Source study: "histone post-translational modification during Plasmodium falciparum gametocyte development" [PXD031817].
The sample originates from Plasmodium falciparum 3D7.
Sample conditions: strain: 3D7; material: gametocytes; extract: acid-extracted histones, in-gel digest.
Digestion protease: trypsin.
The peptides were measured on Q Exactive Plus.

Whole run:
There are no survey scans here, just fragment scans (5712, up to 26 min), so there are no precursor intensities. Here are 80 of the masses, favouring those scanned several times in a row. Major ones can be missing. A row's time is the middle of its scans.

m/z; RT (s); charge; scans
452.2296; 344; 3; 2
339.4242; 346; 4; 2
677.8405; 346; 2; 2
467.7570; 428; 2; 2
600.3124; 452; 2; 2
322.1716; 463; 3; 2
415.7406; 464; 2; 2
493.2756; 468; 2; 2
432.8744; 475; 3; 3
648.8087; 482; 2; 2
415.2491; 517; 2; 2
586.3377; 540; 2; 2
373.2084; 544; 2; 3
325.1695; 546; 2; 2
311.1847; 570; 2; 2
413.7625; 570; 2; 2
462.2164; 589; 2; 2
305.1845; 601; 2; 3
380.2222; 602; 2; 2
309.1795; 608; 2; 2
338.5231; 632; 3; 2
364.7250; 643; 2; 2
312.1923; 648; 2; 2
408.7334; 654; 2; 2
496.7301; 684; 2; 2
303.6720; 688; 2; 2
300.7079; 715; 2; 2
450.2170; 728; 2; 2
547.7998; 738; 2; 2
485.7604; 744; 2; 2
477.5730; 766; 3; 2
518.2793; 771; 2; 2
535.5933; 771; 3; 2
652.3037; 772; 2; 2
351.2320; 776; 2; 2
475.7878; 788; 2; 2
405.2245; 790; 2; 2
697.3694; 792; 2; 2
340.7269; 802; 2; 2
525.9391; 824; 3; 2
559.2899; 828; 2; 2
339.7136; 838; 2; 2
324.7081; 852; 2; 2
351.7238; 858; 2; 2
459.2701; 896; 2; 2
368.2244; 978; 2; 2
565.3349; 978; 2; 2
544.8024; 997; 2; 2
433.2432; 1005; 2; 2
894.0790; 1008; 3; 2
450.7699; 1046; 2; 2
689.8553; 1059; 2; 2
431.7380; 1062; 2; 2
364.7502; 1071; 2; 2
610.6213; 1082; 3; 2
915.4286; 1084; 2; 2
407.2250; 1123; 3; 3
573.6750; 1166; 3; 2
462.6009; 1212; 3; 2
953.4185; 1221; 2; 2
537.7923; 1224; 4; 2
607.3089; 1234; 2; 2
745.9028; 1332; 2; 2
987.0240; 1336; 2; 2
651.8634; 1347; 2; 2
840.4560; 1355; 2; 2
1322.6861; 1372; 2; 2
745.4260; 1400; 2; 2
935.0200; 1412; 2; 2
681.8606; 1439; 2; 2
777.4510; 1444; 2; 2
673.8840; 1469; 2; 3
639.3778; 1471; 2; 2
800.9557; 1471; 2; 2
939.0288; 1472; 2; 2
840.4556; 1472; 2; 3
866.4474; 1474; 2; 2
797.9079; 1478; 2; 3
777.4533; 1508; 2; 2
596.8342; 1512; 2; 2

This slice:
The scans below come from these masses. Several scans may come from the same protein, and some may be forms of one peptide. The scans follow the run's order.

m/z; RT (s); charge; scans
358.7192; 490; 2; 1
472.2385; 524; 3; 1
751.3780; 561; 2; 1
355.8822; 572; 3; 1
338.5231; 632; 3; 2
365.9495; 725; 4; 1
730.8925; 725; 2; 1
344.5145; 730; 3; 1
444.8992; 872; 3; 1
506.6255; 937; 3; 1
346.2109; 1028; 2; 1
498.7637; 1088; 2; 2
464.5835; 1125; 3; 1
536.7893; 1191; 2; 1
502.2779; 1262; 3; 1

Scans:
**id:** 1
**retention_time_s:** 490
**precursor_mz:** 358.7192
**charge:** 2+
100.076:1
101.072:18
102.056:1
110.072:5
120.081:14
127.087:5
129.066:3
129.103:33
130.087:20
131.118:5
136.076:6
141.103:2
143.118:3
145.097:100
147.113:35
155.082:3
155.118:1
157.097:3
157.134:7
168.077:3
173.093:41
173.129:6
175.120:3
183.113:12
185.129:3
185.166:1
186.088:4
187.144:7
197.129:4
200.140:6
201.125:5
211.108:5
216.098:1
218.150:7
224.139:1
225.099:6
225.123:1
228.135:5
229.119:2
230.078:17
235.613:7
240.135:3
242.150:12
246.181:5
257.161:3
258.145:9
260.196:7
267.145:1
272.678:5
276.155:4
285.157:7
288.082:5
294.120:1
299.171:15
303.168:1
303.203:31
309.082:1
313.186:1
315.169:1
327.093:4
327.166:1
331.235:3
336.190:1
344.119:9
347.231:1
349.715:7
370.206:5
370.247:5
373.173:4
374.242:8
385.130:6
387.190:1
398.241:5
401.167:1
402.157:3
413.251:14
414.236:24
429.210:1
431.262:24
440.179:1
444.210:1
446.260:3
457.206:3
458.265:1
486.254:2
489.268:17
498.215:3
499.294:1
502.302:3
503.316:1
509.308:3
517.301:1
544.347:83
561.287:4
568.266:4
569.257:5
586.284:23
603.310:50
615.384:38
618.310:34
Peak labels: 147.113 = y1 +K, 246.181 = y2 +V, 303.203 = y3 +G, 431.262 = y4 +Q, 544.347 = y5 +I, 272.678 = y5^2, 615.384 = y6 +A, 173.093 = b2 +TA, 414.236 = b4 +IQ, 129.103 = y1-H2O, 130.087 = y1-NH3, 413.251 = y4-H2O, 155.082 = b2-H2O, 145.097 = a2, 349.715 = prec-H2O^2, 157.097 = internal GV, 157.134 = internal AI-CO, 185.129 = internal AI, 186.088 = internal QG, 242.150 = internal IQ, 285.157 = internal QGV, 299.171 = internal IQG, 313.186 = internal AIQ, 370.206 = internal AIQG, 398.241 = internal IQGV, 101.072 = imm Q
Assignment: TAIQGVK
Confidence in the match: 0.99
Runners-up: none
Protein: 60S ribosomal protein L34 (PF3D7_0710600, Q8IBY4)

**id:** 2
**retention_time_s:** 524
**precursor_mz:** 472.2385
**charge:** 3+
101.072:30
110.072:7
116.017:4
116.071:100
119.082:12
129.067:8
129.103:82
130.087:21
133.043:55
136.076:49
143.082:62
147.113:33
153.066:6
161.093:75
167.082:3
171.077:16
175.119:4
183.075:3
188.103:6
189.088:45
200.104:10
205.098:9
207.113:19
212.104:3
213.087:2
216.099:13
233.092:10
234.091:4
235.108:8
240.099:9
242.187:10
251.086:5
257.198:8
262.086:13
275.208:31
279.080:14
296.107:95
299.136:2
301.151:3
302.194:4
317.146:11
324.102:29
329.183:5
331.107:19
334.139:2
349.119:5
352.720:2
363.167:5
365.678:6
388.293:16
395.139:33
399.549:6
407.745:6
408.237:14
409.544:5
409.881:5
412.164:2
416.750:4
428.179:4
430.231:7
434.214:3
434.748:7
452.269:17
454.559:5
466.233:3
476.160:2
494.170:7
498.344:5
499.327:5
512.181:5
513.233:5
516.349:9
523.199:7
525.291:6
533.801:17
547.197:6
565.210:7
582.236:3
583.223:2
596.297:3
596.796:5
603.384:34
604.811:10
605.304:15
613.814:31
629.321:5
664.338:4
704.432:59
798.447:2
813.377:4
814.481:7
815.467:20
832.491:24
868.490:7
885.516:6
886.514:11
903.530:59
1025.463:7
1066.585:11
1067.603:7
Peak labels: 147.113 = y1 +K, 275.208 = y2 +K, 388.293 = y3 +I, 516.349 = y4 +Q, 603.384 = y5 +S, 302.194 = y5^2, 704.432 = y6 +T, 352.720 = y6^2, 832.491 = y7 +Q, 416.750 = y7^2, 903.530 = y8 +A, 452.269 = y8^2, 1066.585 = y9 +Y, 533.801 = y9^2, 613.814 = y10^2 +C(cam), 409.544 = y10^3, 664.338 = y11^2 +T, 189.088 = b2 +ST, 349.119 = b3 +C(cam), 512.181 = b4 +Y, 583.223 = b5 +A, 129.103 = y1-H2O, 130.087 = y1-NH3, 257.198 = y2-H2O, 498.344 = y4-H2O, 499.327 = y4-NH3, 814.481 = y7-H2O, 815.467 = y7-NH3, 407.745 = y7-H2O^2, 408.237 = y7-NH3^2, 885.516 = y8-H2O, 525.291 = y9-NH3^2, 604.811 = y10-H2O^2, 605.304 = y10-NH3^2, 171.077 = b2-H2O, 331.107 = b3-H2O, 494.170 = b4-H2O, 565.210 = b5-H2O, 161.093 = a2, 466.233 = prec-H2O^3, 188.103 = internal SQ-CO, 200.104 = internal AQ, 207.113 = internal YA-CO, 216.099 = internal SQ, 234.091 = internal TC(cam)-CO, 235.108 = internal YA, 242.187 = internal IK, 262.086 = internal TC(cam), 296.107 = internal C(cam)Y-CO, 299.136 = internal QTS-H2O, 301.151 = internal AQT, 317.146 = internal QTS, 324.102 = internal C(cam)Y, 329.183 = internal SQI, 363.167 = internal YAQ, 395.139 = internal C(cam)YA, 430.231 = internal TSQI, 523.199 = internal C(cam)YAQ, 101.072 = imm Q, 133.043 = imm C(cam), 136.076 = imm Y, 409.881 = y10^3 iso1
Assignment: STC(cam)YAQTSQIKK
Confidence in the match: 0.99
Runners-up: none
Protein: Small ribosomal subunit protein eS1 (RPS3A, O97313)

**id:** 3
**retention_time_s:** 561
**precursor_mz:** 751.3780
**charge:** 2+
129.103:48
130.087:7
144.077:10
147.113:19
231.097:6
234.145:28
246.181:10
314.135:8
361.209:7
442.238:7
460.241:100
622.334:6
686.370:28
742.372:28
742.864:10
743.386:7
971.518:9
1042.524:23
Peak labels: 147.113 = y1 +K, 234.145 = y2 +S, 460.241 = y4 +PE, 971.518 = y9, 622.334 = y12^2 +SGK, 1042.524 = b10, 129.103 = y1-H2O, 130.087 = y1-NH3, 231.097 = a2, 742.372 = prec-H2O^2, 742.864 = prec-NH3^2, 314.135 = internal PES
Assignment: EESGKNVNALPESK
Confidence in the match: 0.90
Runners-up: none
Protein: Small ribosomal subunit protein eS1 (RPS3A, O97313)

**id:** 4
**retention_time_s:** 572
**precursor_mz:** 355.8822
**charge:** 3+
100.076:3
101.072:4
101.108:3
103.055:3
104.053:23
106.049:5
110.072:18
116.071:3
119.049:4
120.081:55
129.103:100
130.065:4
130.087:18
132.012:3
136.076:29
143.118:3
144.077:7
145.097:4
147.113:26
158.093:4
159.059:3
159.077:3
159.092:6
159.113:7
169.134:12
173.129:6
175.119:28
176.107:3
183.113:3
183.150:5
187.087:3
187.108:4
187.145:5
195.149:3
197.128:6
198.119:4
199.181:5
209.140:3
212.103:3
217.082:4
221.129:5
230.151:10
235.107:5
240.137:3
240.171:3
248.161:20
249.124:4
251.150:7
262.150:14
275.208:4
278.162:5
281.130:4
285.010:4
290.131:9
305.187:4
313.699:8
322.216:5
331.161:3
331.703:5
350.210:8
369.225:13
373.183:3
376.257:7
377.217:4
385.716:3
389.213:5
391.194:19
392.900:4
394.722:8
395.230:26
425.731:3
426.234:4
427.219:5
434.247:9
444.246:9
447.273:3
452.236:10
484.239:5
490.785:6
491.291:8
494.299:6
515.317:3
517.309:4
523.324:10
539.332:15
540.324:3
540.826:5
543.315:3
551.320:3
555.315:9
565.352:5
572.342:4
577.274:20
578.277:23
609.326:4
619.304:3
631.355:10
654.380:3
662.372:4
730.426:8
Peak labels: 147.113 = y1 +K, 248.161 = y2 +T, 395.230 = y3 +F, 198.119 = y3^2, 494.299 = y4 +V, 609.326 = y5 +D, 129.103 = b2^2 +KK, 572.342 = b5 +VTD, 130.087 = y1-NH3, 230.151 = y2-H2O, 116.071 = y2-NH3^2, 377.217 = y3-H2O, 240.171 = b2-NH3, 555.315 = b5-NH3, 278.162 = b5-NH3^2, 654.380 = b6-NH3, 101.108 = a1, 350.210 = prec-NH3^3, 444.246 = internal KVTD, 120.081 = imm F
Assignment: KKVTDVFTK
Confidence in the match: 0.90
Runners-up: none
Protein: Small ribosomal subunit protein eS1 (RPS3A, O97313)

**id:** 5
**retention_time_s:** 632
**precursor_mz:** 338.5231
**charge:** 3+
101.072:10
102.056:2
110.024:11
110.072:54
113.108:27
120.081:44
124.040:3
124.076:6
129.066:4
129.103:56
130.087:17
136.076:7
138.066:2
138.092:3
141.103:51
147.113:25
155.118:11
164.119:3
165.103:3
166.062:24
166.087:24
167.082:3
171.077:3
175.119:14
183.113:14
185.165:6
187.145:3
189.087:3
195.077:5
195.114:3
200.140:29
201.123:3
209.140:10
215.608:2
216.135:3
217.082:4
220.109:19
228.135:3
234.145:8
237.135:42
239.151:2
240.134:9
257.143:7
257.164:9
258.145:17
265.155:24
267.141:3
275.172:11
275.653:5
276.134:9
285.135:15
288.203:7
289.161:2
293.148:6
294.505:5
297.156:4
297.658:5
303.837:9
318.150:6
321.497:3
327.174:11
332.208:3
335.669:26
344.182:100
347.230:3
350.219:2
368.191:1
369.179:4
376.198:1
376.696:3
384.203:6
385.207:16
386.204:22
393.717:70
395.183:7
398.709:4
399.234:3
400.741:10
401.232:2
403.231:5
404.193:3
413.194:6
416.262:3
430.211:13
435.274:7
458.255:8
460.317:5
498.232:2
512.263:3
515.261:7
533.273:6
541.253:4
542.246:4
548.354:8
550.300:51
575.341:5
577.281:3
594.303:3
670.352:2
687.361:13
Peak labels: 147.113 = y1 +K, 275.172 = y2 +Q, 138.092 = y2^2, 403.231 = y3 +Q, 550.300 = y4 +F, 275.653 = y4^2, 687.361 = y5 +H, 344.182 = y5^2, 393.717 = y6^2 +V, 228.135 = b2 +NL, 129.103 = y1-H2O, 130.087 = y1-NH3, 257.164 = y2-H2O, 258.145 = y2-NH3, 386.204 = y3-NH3, 533.273 = y4-NH3, 267.141 = y4-NH3^2, 335.669 = y5-NH3^2, 385.207 = y6-NH3^2, 594.303 = b5-NH3, 297.658 = b5-NH3^2, 200.140 = a2, 209.140 = internal VH-CO, 237.135 = internal VH, 276.134 = internal FQ, 285.135 = internal HF, 350.219 = internal LVH, 384.203 = internal VHF, 404.193 = internal FQQ, 413.194 = internal HFQ, 512.263 = internal VHFQ, 541.253 = internal HFQQ, 101.072 = imm Q, 110.072 = imm H, 120.081 = imm F
Assignment: NLVHFQQK
Confidence in the match: 0.99
Runners-up: none
Protein: 60S ribosomal protein L24, putative (PF3D7_1309100, Q8IEM3)

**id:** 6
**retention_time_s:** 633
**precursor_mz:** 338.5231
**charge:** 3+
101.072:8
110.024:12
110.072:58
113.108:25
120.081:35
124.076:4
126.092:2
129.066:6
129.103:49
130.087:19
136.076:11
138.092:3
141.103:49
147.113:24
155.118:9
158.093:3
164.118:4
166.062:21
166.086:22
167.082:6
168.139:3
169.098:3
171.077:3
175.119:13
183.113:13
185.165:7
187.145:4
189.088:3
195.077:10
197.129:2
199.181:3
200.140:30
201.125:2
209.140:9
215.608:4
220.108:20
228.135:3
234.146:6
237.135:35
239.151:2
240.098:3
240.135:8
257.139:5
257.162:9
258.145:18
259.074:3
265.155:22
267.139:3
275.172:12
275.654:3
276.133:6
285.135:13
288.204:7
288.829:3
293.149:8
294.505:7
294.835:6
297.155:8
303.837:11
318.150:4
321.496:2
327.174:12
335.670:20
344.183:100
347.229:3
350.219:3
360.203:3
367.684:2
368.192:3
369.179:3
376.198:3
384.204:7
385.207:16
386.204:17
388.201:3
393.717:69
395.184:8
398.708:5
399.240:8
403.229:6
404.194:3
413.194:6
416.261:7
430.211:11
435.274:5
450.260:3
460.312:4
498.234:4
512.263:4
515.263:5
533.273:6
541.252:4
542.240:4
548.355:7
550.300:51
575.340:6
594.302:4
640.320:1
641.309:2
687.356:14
Same precursor as scan 5 and at about the same time. The peaks in common include scan 5's y2, y2^2, y3, y4, y4^2, y5, y5^2 and y6^2.
Peak labels: 147.113 = y1 +K, 275.172 = y2 +Q, 138.092 = y2^2, 403.229 = y3 +Q, 550.300 = y4 +F, 275.654 = y4^2, 687.356 = y5 +H, 344.183 = y5^2, 393.717 = y6^2 +V, 450.260 = y7^2 +L, 228.135 = b2 +NL, 129.103 = y1-H2O, 130.087 = y1-NH3, 257.162 = y2-H2O, 258.145 = y2-NH3, 386.204 = y3-NH3, 533.273 = y4-NH3, 267.139 = y4-NH3^2, 335.670 = y5-NH3^2, 385.207 = y6-NH3^2, 594.302 = b5-NH3, 200.140 = a2, 209.140 = internal VH-CO, 237.135 = internal VH, 257.139 = internal HF-CO, 276.133 = internal FQ, 285.135 = internal HF, 350.219 = internal LVH, 384.204 = internal VHF, 404.194 = internal FQQ, 413.194 = internal HFQ, 512.263 = internal VHFQ, 541.252 = internal HFQQ, 101.072 = imm Q, 110.072 = imm H, 120.081 = imm F
Assignment: NLVHFQQK
Confidence in the match: 0.99
Runners-up: none
Protein: 60S ribosomal protein L24, putative (PF3D7_1309100, Q8IEM3)

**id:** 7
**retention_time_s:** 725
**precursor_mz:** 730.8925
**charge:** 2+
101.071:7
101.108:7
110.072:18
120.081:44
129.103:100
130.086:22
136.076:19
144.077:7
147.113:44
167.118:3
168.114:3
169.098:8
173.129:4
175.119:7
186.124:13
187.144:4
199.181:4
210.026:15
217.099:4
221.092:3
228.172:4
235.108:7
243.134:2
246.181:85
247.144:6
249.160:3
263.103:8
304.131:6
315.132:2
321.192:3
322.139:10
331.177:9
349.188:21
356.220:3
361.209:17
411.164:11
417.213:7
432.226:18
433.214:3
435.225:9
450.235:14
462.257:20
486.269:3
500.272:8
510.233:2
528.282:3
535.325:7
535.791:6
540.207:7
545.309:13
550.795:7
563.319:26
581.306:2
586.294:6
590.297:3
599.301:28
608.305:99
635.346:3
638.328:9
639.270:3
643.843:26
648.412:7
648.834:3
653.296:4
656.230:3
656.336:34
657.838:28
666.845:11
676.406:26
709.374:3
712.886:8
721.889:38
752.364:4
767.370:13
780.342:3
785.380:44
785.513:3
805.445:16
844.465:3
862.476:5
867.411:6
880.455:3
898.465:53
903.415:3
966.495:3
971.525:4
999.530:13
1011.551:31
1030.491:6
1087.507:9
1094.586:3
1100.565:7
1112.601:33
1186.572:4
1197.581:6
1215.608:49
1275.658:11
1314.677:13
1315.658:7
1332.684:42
Peak labels: 147.113 = y1 +K, 246.181 = y2 +V, 361.209 = y3 +D, 462.257 = y4 +T, 656.336 = y6 +GH, 785.380 = y7 +E, 898.465 = y8 +I, 1011.551 = y9 +L, 1112.601 = y10 +T, 1275.658 = y11 +Y, 638.328 = y11^2, 1332.684 = y12 +G, 666.845 = y12^2, 186.124 = b2 +KG, 349.188 = b3 +Y, 450.235 = b4 +T, 563.319 = b5 +L, 676.406 = b6 +I, 805.445 = b7 +E, 862.476 = b8 +G, 999.530 = b9 +H, 500.272 = b9^2, 1100.565 = b10 +T, 550.795 = b10^2, 1215.608 = b11 +D, 608.305 = b11^2, 1314.677 = b12 +V, 657.838 = b12^2, 129.103 = y1-H2O, 130.086 = y1-NH3, 228.172 = y2-H2O, 581.306 = y5-H2O, 767.370 = y7-H2O, 880.455 = y8-H2O, 1094.586 = y10-H2O, 1315.658 = y12-NH3, 168.114 = b2-H2O, 169.098 = b2-NH3, 331.177 = b3-H2O, 432.226 = b4-H2O, 433.214 = b4-NH3, 545.309 = b5-H2O, 844.465 = b8-H2O, 1197.581 = b11-H2O, 599.301 = b11-H2O^2, 648.834 = b12-H2O^2, 101.108 = a1, 321.192 = a3, 535.325 = a5, 648.412 = a6, 721.889 = prec-H2O^2, 221.092 = internal GY, 243.134 = internal IE, 304.131 = internal GYT-H2O, 322.139 = internal GYT, 356.220 = internal LIE, 411.164 = internal GHTD, 435.225 = internal GYTL, 110.072 = imm H, 136.076 = imm Y
Assignment: KGYTLIEGHTDVK
Confidence in the match: 0.99
Runners-up: none
Protein: Small ribosomal subunit protein eS1 (RPS3A, O97313)

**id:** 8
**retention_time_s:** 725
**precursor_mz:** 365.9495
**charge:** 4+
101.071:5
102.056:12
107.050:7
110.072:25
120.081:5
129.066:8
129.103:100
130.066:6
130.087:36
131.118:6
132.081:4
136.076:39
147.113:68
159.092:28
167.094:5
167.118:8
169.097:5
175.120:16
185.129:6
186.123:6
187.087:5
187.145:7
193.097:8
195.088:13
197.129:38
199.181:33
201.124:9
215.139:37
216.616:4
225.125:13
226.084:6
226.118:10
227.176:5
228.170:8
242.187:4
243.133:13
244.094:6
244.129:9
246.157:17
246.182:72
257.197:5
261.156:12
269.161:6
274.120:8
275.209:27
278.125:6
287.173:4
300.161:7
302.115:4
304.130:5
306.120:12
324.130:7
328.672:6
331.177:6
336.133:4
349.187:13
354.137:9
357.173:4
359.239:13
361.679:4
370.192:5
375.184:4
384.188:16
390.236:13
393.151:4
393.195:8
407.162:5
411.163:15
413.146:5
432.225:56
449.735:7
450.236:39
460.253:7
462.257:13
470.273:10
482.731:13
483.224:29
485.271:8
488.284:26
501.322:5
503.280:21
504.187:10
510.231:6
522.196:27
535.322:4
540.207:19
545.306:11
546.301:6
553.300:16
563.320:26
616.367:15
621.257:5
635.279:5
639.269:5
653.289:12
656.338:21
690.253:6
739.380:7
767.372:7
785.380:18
Same neutral mass as scan 7, at another charge and at about the same time. The peaks in common include scan 7's b3, b4, b5, y1, y2, y4, y6 and y7.
Peak labels: 147.113 = y1 +K, 246.182 = y2 +V, 462.257 = y4 +TD, 300.161 = y5^2 +H, 656.338 = y6 +G, 328.672 = y6^2, 785.380 = y7 +E, 393.195 = y7^2, 449.735 = y8^2 +I, 186.123 = b2 +KG, 349.187 = b3 +Y, 450.236 = b4 +T, 563.320 = b5 +L, 129.103 = y1-H2O, 130.087 = y1-NH3, 228.170 = y2-H2O, 767.372 = y7-H2O, 384.188 = y7-H2O^2, 169.097 = b2-NH3, 331.177 = b3-H2O, 432.225 = b4-H2O, 216.616 = b4-H2O^2, 545.306 = b5-H2O, 535.322 = a5, 306.120 = internal EGH-H2O, 324.130 = internal EGH, 411.163 = internal GHTD, 102.056 = imm E, 110.072 = imm H, 136.076 = imm Y
Assignment: KGYTLIEGHTDVK
Confidence in the match: 0.99
Runners-up: none
Protein: Small ribosomal subunit protein eS1 (RPS3A, O97313)

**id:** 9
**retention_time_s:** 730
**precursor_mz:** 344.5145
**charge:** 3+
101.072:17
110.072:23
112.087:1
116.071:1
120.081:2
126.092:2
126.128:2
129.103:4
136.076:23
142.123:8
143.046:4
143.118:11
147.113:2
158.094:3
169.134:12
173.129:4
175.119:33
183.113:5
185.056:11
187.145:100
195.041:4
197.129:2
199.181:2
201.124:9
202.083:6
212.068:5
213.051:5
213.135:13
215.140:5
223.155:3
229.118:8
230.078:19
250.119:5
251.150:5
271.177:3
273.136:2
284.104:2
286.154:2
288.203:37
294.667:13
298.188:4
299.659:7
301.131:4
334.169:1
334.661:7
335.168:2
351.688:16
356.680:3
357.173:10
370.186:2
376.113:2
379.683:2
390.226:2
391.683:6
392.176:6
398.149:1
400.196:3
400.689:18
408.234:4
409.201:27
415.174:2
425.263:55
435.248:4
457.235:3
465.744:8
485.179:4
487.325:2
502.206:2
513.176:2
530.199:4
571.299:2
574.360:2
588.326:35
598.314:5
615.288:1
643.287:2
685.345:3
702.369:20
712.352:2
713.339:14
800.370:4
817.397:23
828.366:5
Peak labels: 175.119 = y1 +R, 288.203 = y2 +L, 425.263 = y3 +H, 213.135 = y3^2, 588.326 = y4 +Y, 294.667 = y4^2, 702.369 = y5 +N, 351.688 = y5^2, 817.397 = y6 +D, 409.201 = y6^2, 273.136 = y6^3, 465.744 = y7^2 +L, 215.140 = b2 +TL, 158.094 = y1-NH3, 271.177 = y2-NH3, 408.234 = y3-NH3, 571.299 = y4-NH3, 286.154 = y4-NH3^2, 685.345 = y5-NH3, 800.370 = y6-NH3, 400.196 = y6-H2O^2, 400.689 = y6-NH3^2, 457.235 = y7-NH3^2, 197.129 = b2-H2O, 187.145 = a2, 201.124 = internal LD-CO, 202.083 = internal DN-CO, 223.155 = internal HL-CO, 229.118 = internal LD, 230.078 = internal DN, 251.150 = internal HL, 301.131 = internal YH, 415.174 = internal NYH, 530.199 = internal DNYH, 110.072 = imm H, 112.087 = imm R-NH3, 136.076 = imm Y
Assignment: TLDNYHLR
Confidence in the match: 0.99
Runners-up: none
Protein: Small ribosomal subunit protein eS1 (RPS3A, O97313)

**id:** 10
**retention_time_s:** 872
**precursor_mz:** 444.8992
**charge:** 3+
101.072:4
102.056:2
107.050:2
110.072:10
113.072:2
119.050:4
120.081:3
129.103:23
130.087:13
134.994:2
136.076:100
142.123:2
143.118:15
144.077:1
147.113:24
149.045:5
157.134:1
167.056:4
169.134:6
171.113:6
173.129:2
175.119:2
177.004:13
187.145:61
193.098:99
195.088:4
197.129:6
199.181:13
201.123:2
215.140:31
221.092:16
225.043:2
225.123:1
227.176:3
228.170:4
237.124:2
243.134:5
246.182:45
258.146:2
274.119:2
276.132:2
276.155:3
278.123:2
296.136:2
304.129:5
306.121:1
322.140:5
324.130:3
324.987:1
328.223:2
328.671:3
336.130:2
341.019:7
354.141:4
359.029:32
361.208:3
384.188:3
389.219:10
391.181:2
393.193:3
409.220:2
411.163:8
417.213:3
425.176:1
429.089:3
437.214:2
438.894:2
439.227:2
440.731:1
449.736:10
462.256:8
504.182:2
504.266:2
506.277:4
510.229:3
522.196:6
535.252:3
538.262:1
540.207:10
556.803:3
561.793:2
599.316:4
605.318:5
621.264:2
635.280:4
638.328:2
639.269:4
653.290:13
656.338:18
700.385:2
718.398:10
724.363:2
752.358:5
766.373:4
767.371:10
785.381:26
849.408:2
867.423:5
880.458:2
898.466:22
Compared with scan 8, the neutral mass is about 128.09 Da lighter. The peaks in common include that scan's y1, y2, y4, y6, y6^2, y7, y7^2 and y8^2. Shifted by that mass: that scan's b3 to 221.092 (b2 here), b4 to 322.140 (b3 here).
Peak labels: 147.113 = y1 +K, 246.182 = y2 +V, 361.208 = y3 +D, 462.256 = y4 +T, 599.316 = y5 +H, 656.338 = y6 +G, 328.671 = y6^2, 785.381 = y7 +E, 393.193 = y7^2, 898.466 = y8 +I, 449.736 = y8^2, 506.277 = y9^2 +L, 556.803 = y10^2 +T, 638.328 = y11^2 +Y, 221.092 = b2 +GY, 322.140 = b3 +T, 129.103 = y1-H2O, 130.087 = y1-NH3, 228.170 = y2-H2O, 767.371 = y7-H2O, 384.188 = y7-H2O^2, 880.458 = y8-H2O, 440.731 = y8-H2O^2, 304.129 = b3-H2O, 417.213 = b4-H2O, 535.252 = b10-H2O^2, 193.098 = a2, 438.894 = prec-H2O^3, 439.227 = prec-NH3^3, 187.145 = internal TL-CO, 195.088 = internal GH, 197.129 = internal TL-H2O, 199.181 = internal LI-CO, 215.140 = internal TL, 225.123 = internal IE-H2O, 227.176 = internal LI, 243.134 = internal IE, 278.123 = internal GHT-H2O, 296.136 = internal GHT, 306.121 = internal EGH-H2O, 324.130 = internal EGH, 328.223 = internal TLI, 336.130 = internal HTD-H2O, 354.141 = internal HTD, 411.163 = internal GHTD, 425.176 = internal EGHT, 437.214 = internal IEGH, 102.056 = imm E, 110.072 = imm H, 136.076 = imm Y
Assignment: GYTLIEGHTDVK
Confidence in the match: 0.99
Runners-up: none
Protein: Small ribosomal subunit protein eS1 (RPS3A, O97313)

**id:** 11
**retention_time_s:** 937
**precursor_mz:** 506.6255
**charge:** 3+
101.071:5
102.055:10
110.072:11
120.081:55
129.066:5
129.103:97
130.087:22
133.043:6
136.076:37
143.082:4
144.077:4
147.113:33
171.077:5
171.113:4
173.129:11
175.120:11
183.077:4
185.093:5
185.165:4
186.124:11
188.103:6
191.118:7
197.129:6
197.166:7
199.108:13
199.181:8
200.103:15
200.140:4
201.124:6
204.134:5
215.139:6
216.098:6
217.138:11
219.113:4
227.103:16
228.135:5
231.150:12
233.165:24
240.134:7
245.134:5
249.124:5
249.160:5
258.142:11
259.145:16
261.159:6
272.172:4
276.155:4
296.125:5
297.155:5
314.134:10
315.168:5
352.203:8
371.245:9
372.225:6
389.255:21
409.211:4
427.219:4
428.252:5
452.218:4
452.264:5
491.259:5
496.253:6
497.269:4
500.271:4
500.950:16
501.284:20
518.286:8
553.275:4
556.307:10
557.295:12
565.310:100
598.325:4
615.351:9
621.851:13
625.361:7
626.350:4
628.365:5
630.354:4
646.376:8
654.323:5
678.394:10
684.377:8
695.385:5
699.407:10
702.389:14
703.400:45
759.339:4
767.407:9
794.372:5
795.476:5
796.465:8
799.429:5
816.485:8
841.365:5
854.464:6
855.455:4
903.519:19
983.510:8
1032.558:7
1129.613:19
Peak labels: 147.113 = y1 +K, 276.155 = y2 +E, 518.286 = y4 +EI, 646.376 = y5 +K, 703.400 = y6 +G, 352.203 = y6^2, 816.485 = y7 +I, 903.519 = y8 +S, 452.264 = y8^2, 1032.558 = y9 +E, 695.385 = y12^2 +FIP, 389.255 = b3 +KFI, 615.351 = b5 +PE, 702.389 = b6 +S, 1129.613 = b10, 565.310 = b10^2, 621.851 = b11^2 +I, 129.103 = y1-H2O, 130.087 = y1-NH3, 258.142 = y2-H2O, 500.271 = y4-H2O, 628.365 = y5-H2O, 259.145 = b2-NH3, 371.245 = b3-H2O, 372.225 = b3-NH3, 186.124 = b3-H2O^2, 598.325 = b5-NH3, 684.377 = b6-H2O, 854.464 = b8-H2O, 855.455 = b8-NH3, 556.307 = b10-H2O^2, 500.950 = prec-NH3^3, 171.113 = internal IG, 173.129 = internal SI-CO, 199.108 = internal PE-CO, 201.124 = internal SI, 227.103 = internal PE, 233.165 = internal FI-CO, 261.159 = internal FI, 296.125 = internal PES-H2O, 297.155 = internal GKE-H2O, 314.134 = internal PES, 315.168 = internal GKE, 427.219 = internal IPES, 428.252 = internal IGKE, 102.055 = imm E, 120.081 = imm F, 501.284 = prec-NH3^3 iso1
Assignment: KFIPESIGKEIEK
Confidence in the match: 0.99
Runners-up: none
Protein: Small ribosomal subunit protein eS1 (RPS3A, O97313)

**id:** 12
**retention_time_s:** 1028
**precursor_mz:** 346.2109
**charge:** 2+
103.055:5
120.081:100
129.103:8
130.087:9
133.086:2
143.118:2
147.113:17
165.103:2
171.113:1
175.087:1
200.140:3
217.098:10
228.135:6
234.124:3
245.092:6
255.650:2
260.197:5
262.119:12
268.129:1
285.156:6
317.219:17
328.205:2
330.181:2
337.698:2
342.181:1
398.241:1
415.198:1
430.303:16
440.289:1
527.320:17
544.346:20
Peak labels: none made
Assignment: unassigned

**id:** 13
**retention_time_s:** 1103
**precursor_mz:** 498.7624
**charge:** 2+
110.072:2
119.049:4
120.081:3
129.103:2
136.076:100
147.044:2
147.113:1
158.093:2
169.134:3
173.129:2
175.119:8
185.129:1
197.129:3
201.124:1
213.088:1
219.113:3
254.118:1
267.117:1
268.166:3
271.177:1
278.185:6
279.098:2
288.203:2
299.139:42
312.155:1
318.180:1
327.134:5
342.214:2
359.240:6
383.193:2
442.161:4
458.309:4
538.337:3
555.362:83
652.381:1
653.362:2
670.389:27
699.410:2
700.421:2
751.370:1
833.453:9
Peak labels: 175.119 = y1 +R, 288.203 = y2 +L, 359.240 = y3 +A, 458.309 = y4 +V, 555.362 = y5 +P, 278.185 = y5^2, 670.389 = y6 +D, 833.453 = y7 +Y, 327.134 = b2 +YY, 442.161 = b3 +D, 158.093 = y1-NH3, 271.177 = y2-NH3, 342.214 = y3-NH3, 538.337 = y5-NH3, 652.381 = y6-H2O, 653.362 = y6-NH3, 299.139 = a2, 169.134 = internal PV-CO, 185.129 = internal AL, 197.129 = internal PV, 213.088 = internal DP, 268.166 = internal PVA, 279.098 = internal YD, 312.155 = internal DPV, 383.193 = internal DPVA, 136.076 = imm Y
Assignment: YYDPVALR
Confidence in the match: 0.99
Runners-up: none
Protein: ATP synthase-associated protein, putative (PF3D7_0825400, C0H4X8)

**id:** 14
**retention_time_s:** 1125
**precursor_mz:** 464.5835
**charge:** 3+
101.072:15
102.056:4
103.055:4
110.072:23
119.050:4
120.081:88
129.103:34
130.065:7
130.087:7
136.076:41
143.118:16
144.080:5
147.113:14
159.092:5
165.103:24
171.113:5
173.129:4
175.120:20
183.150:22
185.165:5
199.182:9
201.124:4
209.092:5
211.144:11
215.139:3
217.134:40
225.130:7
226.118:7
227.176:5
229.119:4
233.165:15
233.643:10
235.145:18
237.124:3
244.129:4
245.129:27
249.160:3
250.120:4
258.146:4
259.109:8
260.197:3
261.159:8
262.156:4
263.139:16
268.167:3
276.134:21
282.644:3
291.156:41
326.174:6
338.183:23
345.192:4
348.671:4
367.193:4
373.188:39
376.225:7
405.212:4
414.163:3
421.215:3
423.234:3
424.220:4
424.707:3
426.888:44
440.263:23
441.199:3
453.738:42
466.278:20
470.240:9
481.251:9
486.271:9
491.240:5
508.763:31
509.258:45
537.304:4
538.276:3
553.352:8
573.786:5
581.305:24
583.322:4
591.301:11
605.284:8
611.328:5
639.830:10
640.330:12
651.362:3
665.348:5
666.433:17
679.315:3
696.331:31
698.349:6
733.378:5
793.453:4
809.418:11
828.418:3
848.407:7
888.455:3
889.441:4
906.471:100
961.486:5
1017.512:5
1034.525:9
Peak labels: 175.120 = y1 +R, 338.183 = y2 +Y, 466.278 = y3 +K, 233.643 = y3^2, 581.305 = y4 +D, 291.156 = y4^2, 696.331 = y5 +D, 348.671 = y5^2, 809.418 = y6 +L, 405.212 = y6^2, 906.471 = y7 +P, 453.738 = y7^2, 1034.525 = y8 +Q, 591.301 = y9^2 +F, 639.830 = y10^2 +P, 426.888 = y10^3, 211.144 = b2 +LP, 486.271 = b4 +FQ, 583.322 = b5 +P, 225.130 = y3-NH3^2, 282.644 = y4-NH3^2, 888.455 = y7-H2O, 889.441 = y7-NH3, 1017.512 = y8-NH3, 508.763 = y8-H2O^2, 509.258 = y8-NH3^2, 183.150 = a2, 201.124 = internal LD-CO, 217.134 = internal PF-CO, 226.118 = internal QP, 229.119 = internal LD, 244.129 = internal DK, 245.129 = internal PF, 276.134 = internal FQ, 326.174 = internal PLD, 373.188 = internal PFQ, 441.199 = internal PLDD, 470.240 = internal PFQP, 698.349 = internal PFQPLD, 101.072 = imm Q, 120.081 = imm F, 136.076 = imm Y, 640.330 = y10^2 iso1
Assignment: LPFQPLDDKYR
Confidence in the match: 0.99
Runners-up: none
Protein: ATP synthase-associated protein, putative (PF3D7_0825400, C0H4X8)

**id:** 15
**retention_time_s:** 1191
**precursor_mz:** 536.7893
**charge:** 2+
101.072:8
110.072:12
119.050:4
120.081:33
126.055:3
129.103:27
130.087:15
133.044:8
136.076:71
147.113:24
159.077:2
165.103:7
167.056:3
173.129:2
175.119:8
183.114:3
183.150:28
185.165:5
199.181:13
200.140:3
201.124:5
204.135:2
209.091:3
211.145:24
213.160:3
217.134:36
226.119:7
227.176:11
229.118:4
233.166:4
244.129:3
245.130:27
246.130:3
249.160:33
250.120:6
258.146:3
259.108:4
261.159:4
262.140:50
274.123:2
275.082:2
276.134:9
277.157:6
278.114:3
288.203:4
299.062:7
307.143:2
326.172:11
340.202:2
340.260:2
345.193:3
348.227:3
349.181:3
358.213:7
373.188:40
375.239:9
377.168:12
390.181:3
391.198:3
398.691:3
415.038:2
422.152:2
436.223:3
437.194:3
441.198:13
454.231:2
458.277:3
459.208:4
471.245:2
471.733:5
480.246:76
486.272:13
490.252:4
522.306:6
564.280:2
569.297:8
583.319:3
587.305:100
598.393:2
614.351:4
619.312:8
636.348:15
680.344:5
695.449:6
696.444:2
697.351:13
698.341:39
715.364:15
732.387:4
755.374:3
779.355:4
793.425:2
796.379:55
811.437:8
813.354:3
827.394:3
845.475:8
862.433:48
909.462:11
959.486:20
Compared with scan 14, this peptide measures about 319.16 Da lighter. Shared peaks include that scan's b2, b4 and b5. Shifted by that mass: that scan's y3 to 147.113 (y1 here), y4 to 262.140 (y2 here), y5 to 377.168 (y3 here), y6 to 490.252 (y4 here), y7 to 587.305 (y5 here).
Peak labels: 147.113 = y1 +K, 262.140 = y2 +D, 377.168 = y3 +D, 490.252 = y4 +L, 587.305 = y5 +P, 715.364 = y6 +Q, 862.433 = y7 +F, 959.486 = y8 +P, 480.246 = y8^2, 211.145 = b2 +LP, 358.213 = b3 +F, 486.272 = b4 +Q, 583.319 = b5 +P, 811.437 = b7 +LD, 129.103 = y1-H2O, 130.087 = y1-NH3, 244.129 = y2-H2O, 569.297 = y5-H2O, 697.351 = y6-H2O, 698.341 = y6-NH3, 349.181 = y6-H2O^2, 471.245 = y8-H2O^2, 471.733 = y8-NH3^2, 340.202 = b3-H2O, 793.425 = b7-H2O, 183.150 = a2, 458.277 = a4, 201.124 = internal LD-CO, 217.134 = internal PF-CO, 226.119 = internal QP, 229.118 = internal LD, 245.130 = internal PF, 276.134 = internal FQ, 326.172 = internal PLD, 373.188 = internal PFQ, 441.198 = internal PLDD, 454.231 = internal QPLD, 101.072 = imm Q, 120.081 = imm F
Assignment: LPFQPLDDK
Confidence in the match: 0.99
Runners-up: none
Protein: ATP synthase-associated protein, putative (PF3D7_0825400, C0H4X8)

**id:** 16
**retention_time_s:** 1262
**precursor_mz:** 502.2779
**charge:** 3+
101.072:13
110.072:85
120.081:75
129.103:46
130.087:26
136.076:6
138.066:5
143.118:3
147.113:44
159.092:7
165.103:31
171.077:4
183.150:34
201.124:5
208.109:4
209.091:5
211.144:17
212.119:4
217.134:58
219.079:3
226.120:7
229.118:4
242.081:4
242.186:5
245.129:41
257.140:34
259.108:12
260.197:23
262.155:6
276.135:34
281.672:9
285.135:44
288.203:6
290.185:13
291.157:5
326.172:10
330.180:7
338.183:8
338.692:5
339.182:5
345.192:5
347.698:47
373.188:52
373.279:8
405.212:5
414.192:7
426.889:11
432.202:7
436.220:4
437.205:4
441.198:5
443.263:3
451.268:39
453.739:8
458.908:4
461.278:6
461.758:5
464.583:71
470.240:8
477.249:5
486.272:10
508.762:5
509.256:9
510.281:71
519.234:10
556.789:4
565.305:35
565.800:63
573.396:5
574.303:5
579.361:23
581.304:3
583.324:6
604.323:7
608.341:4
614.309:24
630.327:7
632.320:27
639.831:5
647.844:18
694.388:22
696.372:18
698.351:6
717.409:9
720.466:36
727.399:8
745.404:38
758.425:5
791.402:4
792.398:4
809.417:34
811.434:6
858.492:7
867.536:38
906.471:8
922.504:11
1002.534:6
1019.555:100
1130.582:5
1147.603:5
Relative to scan 14, the neutral mass is about 113.08 Da heavier. The peaks in common include that scan's b2, b4 and b5. Moved by the same mass, divided by the ion's charge: that scan's y1 to 288.203 (y2 here), y2 to 451.268 (y3 here), y3 to 579.361 (y4 here), y3^2 to 290.185 (y4^2 here), y4 to 694.388 (y5 here).
Peak labels: 288.203 = y2 +RL, 451.268 = y3 +Y, 579.361 = y4 +K, 290.185 = y4^2, 694.388 = y5 +D, 347.698 = y5^2, 809.417 = y6 +D, 405.212 = y6^2, 922.504 = y7 +L, 461.758 = y7^2, 1019.555 = y8 +P, 510.281 = y8^2, 1147.603 = y9 +Q, 647.844 = y10^2 +F, 696.372 = y11^2 +P, 464.583 = y11^3, 211.144 = b2 +LP, 486.272 = b4 +FQ, 583.324 = b5 +P, 811.434 = b7 +LD, 281.672 = y4-NH3^2, 338.692 = y5-H2O^2, 339.182 = y5-NH3^2, 791.402 = y6-H2O, 1002.534 = y8-NH3, 1130.582 = y9-NH3, 565.800 = y9-NH3^2, 183.150 = a2, 201.124 = internal LD-CO, 217.134 = internal PF-CO, 226.120 = internal QP, 229.118 = internal LD, 245.129 = internal PF, 276.135 = internal FQ, 326.172 = internal PLD, 373.188 = internal PFQ, 441.198 = internal PLDD, 470.240 = internal PFQP, 698.351 = internal PFQPLD, 101.072 = imm Q, 120.081 = imm F, 136.076 = imm Y
Assignment: LPFQPLDDKYRL
Confidence in the match: 0.99
Runners-up: none
Protein: ATP synthase-associated protein, putative (PF3D7_0825400, C0H4X8)

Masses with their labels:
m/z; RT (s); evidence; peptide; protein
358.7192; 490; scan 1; TAIQGVK; 60S ribosomal protein L34 (Q8IBY4)
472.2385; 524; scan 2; STC(cam)YAQTSQIKK; RPS3A
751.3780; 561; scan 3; EESGKNVNALPESK; RPS3A
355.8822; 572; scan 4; KKVTDVFTK; RPS3A
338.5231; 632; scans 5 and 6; NLVHFQQK; 60S ribosomal protein L24, putative (Q8IEM3)
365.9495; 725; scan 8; KGYTLIEGHTDVK; RPS3A
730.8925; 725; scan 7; KGYTLIEGHTDVK; RPS3A
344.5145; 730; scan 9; TLDNYHLR; RPS3A
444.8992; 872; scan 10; GYTLIEGHTDVK; RPS3A
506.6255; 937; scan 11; KFIPESIGKEIEK; RPS3A
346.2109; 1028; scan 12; no label; -
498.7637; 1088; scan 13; YYDPVALR; ATP synthase-associated protein, putative (C0H4X8)
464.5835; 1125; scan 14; LPFQPLDDKYR; ATP synthase-associated protein, putative (C0H4X8)
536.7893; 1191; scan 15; LPFQPLDDK; ATP synthase-associated protein, putative (C0H4X8)
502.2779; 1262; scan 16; LPFQPLDDKYRL; ATP synthase-associated protein, putative (C0H4X8)

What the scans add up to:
- Scans 2, 3, 4, 7, 8, 9, 10 and 11: 7 peptides of Small ribosomal subunit protein eS1 (RPS3A, O97313). These scans cover residues 18-26, 116-136, 152-163, 187-199 and 237-250 of its 262 residues.
- Scans 13, 14, 15 and 16: 4 peptides of ATP synthase-associated protein, putative (PF3D7_0825400, C0H4X8). These scans cover residues 100-119 of its 119 residues.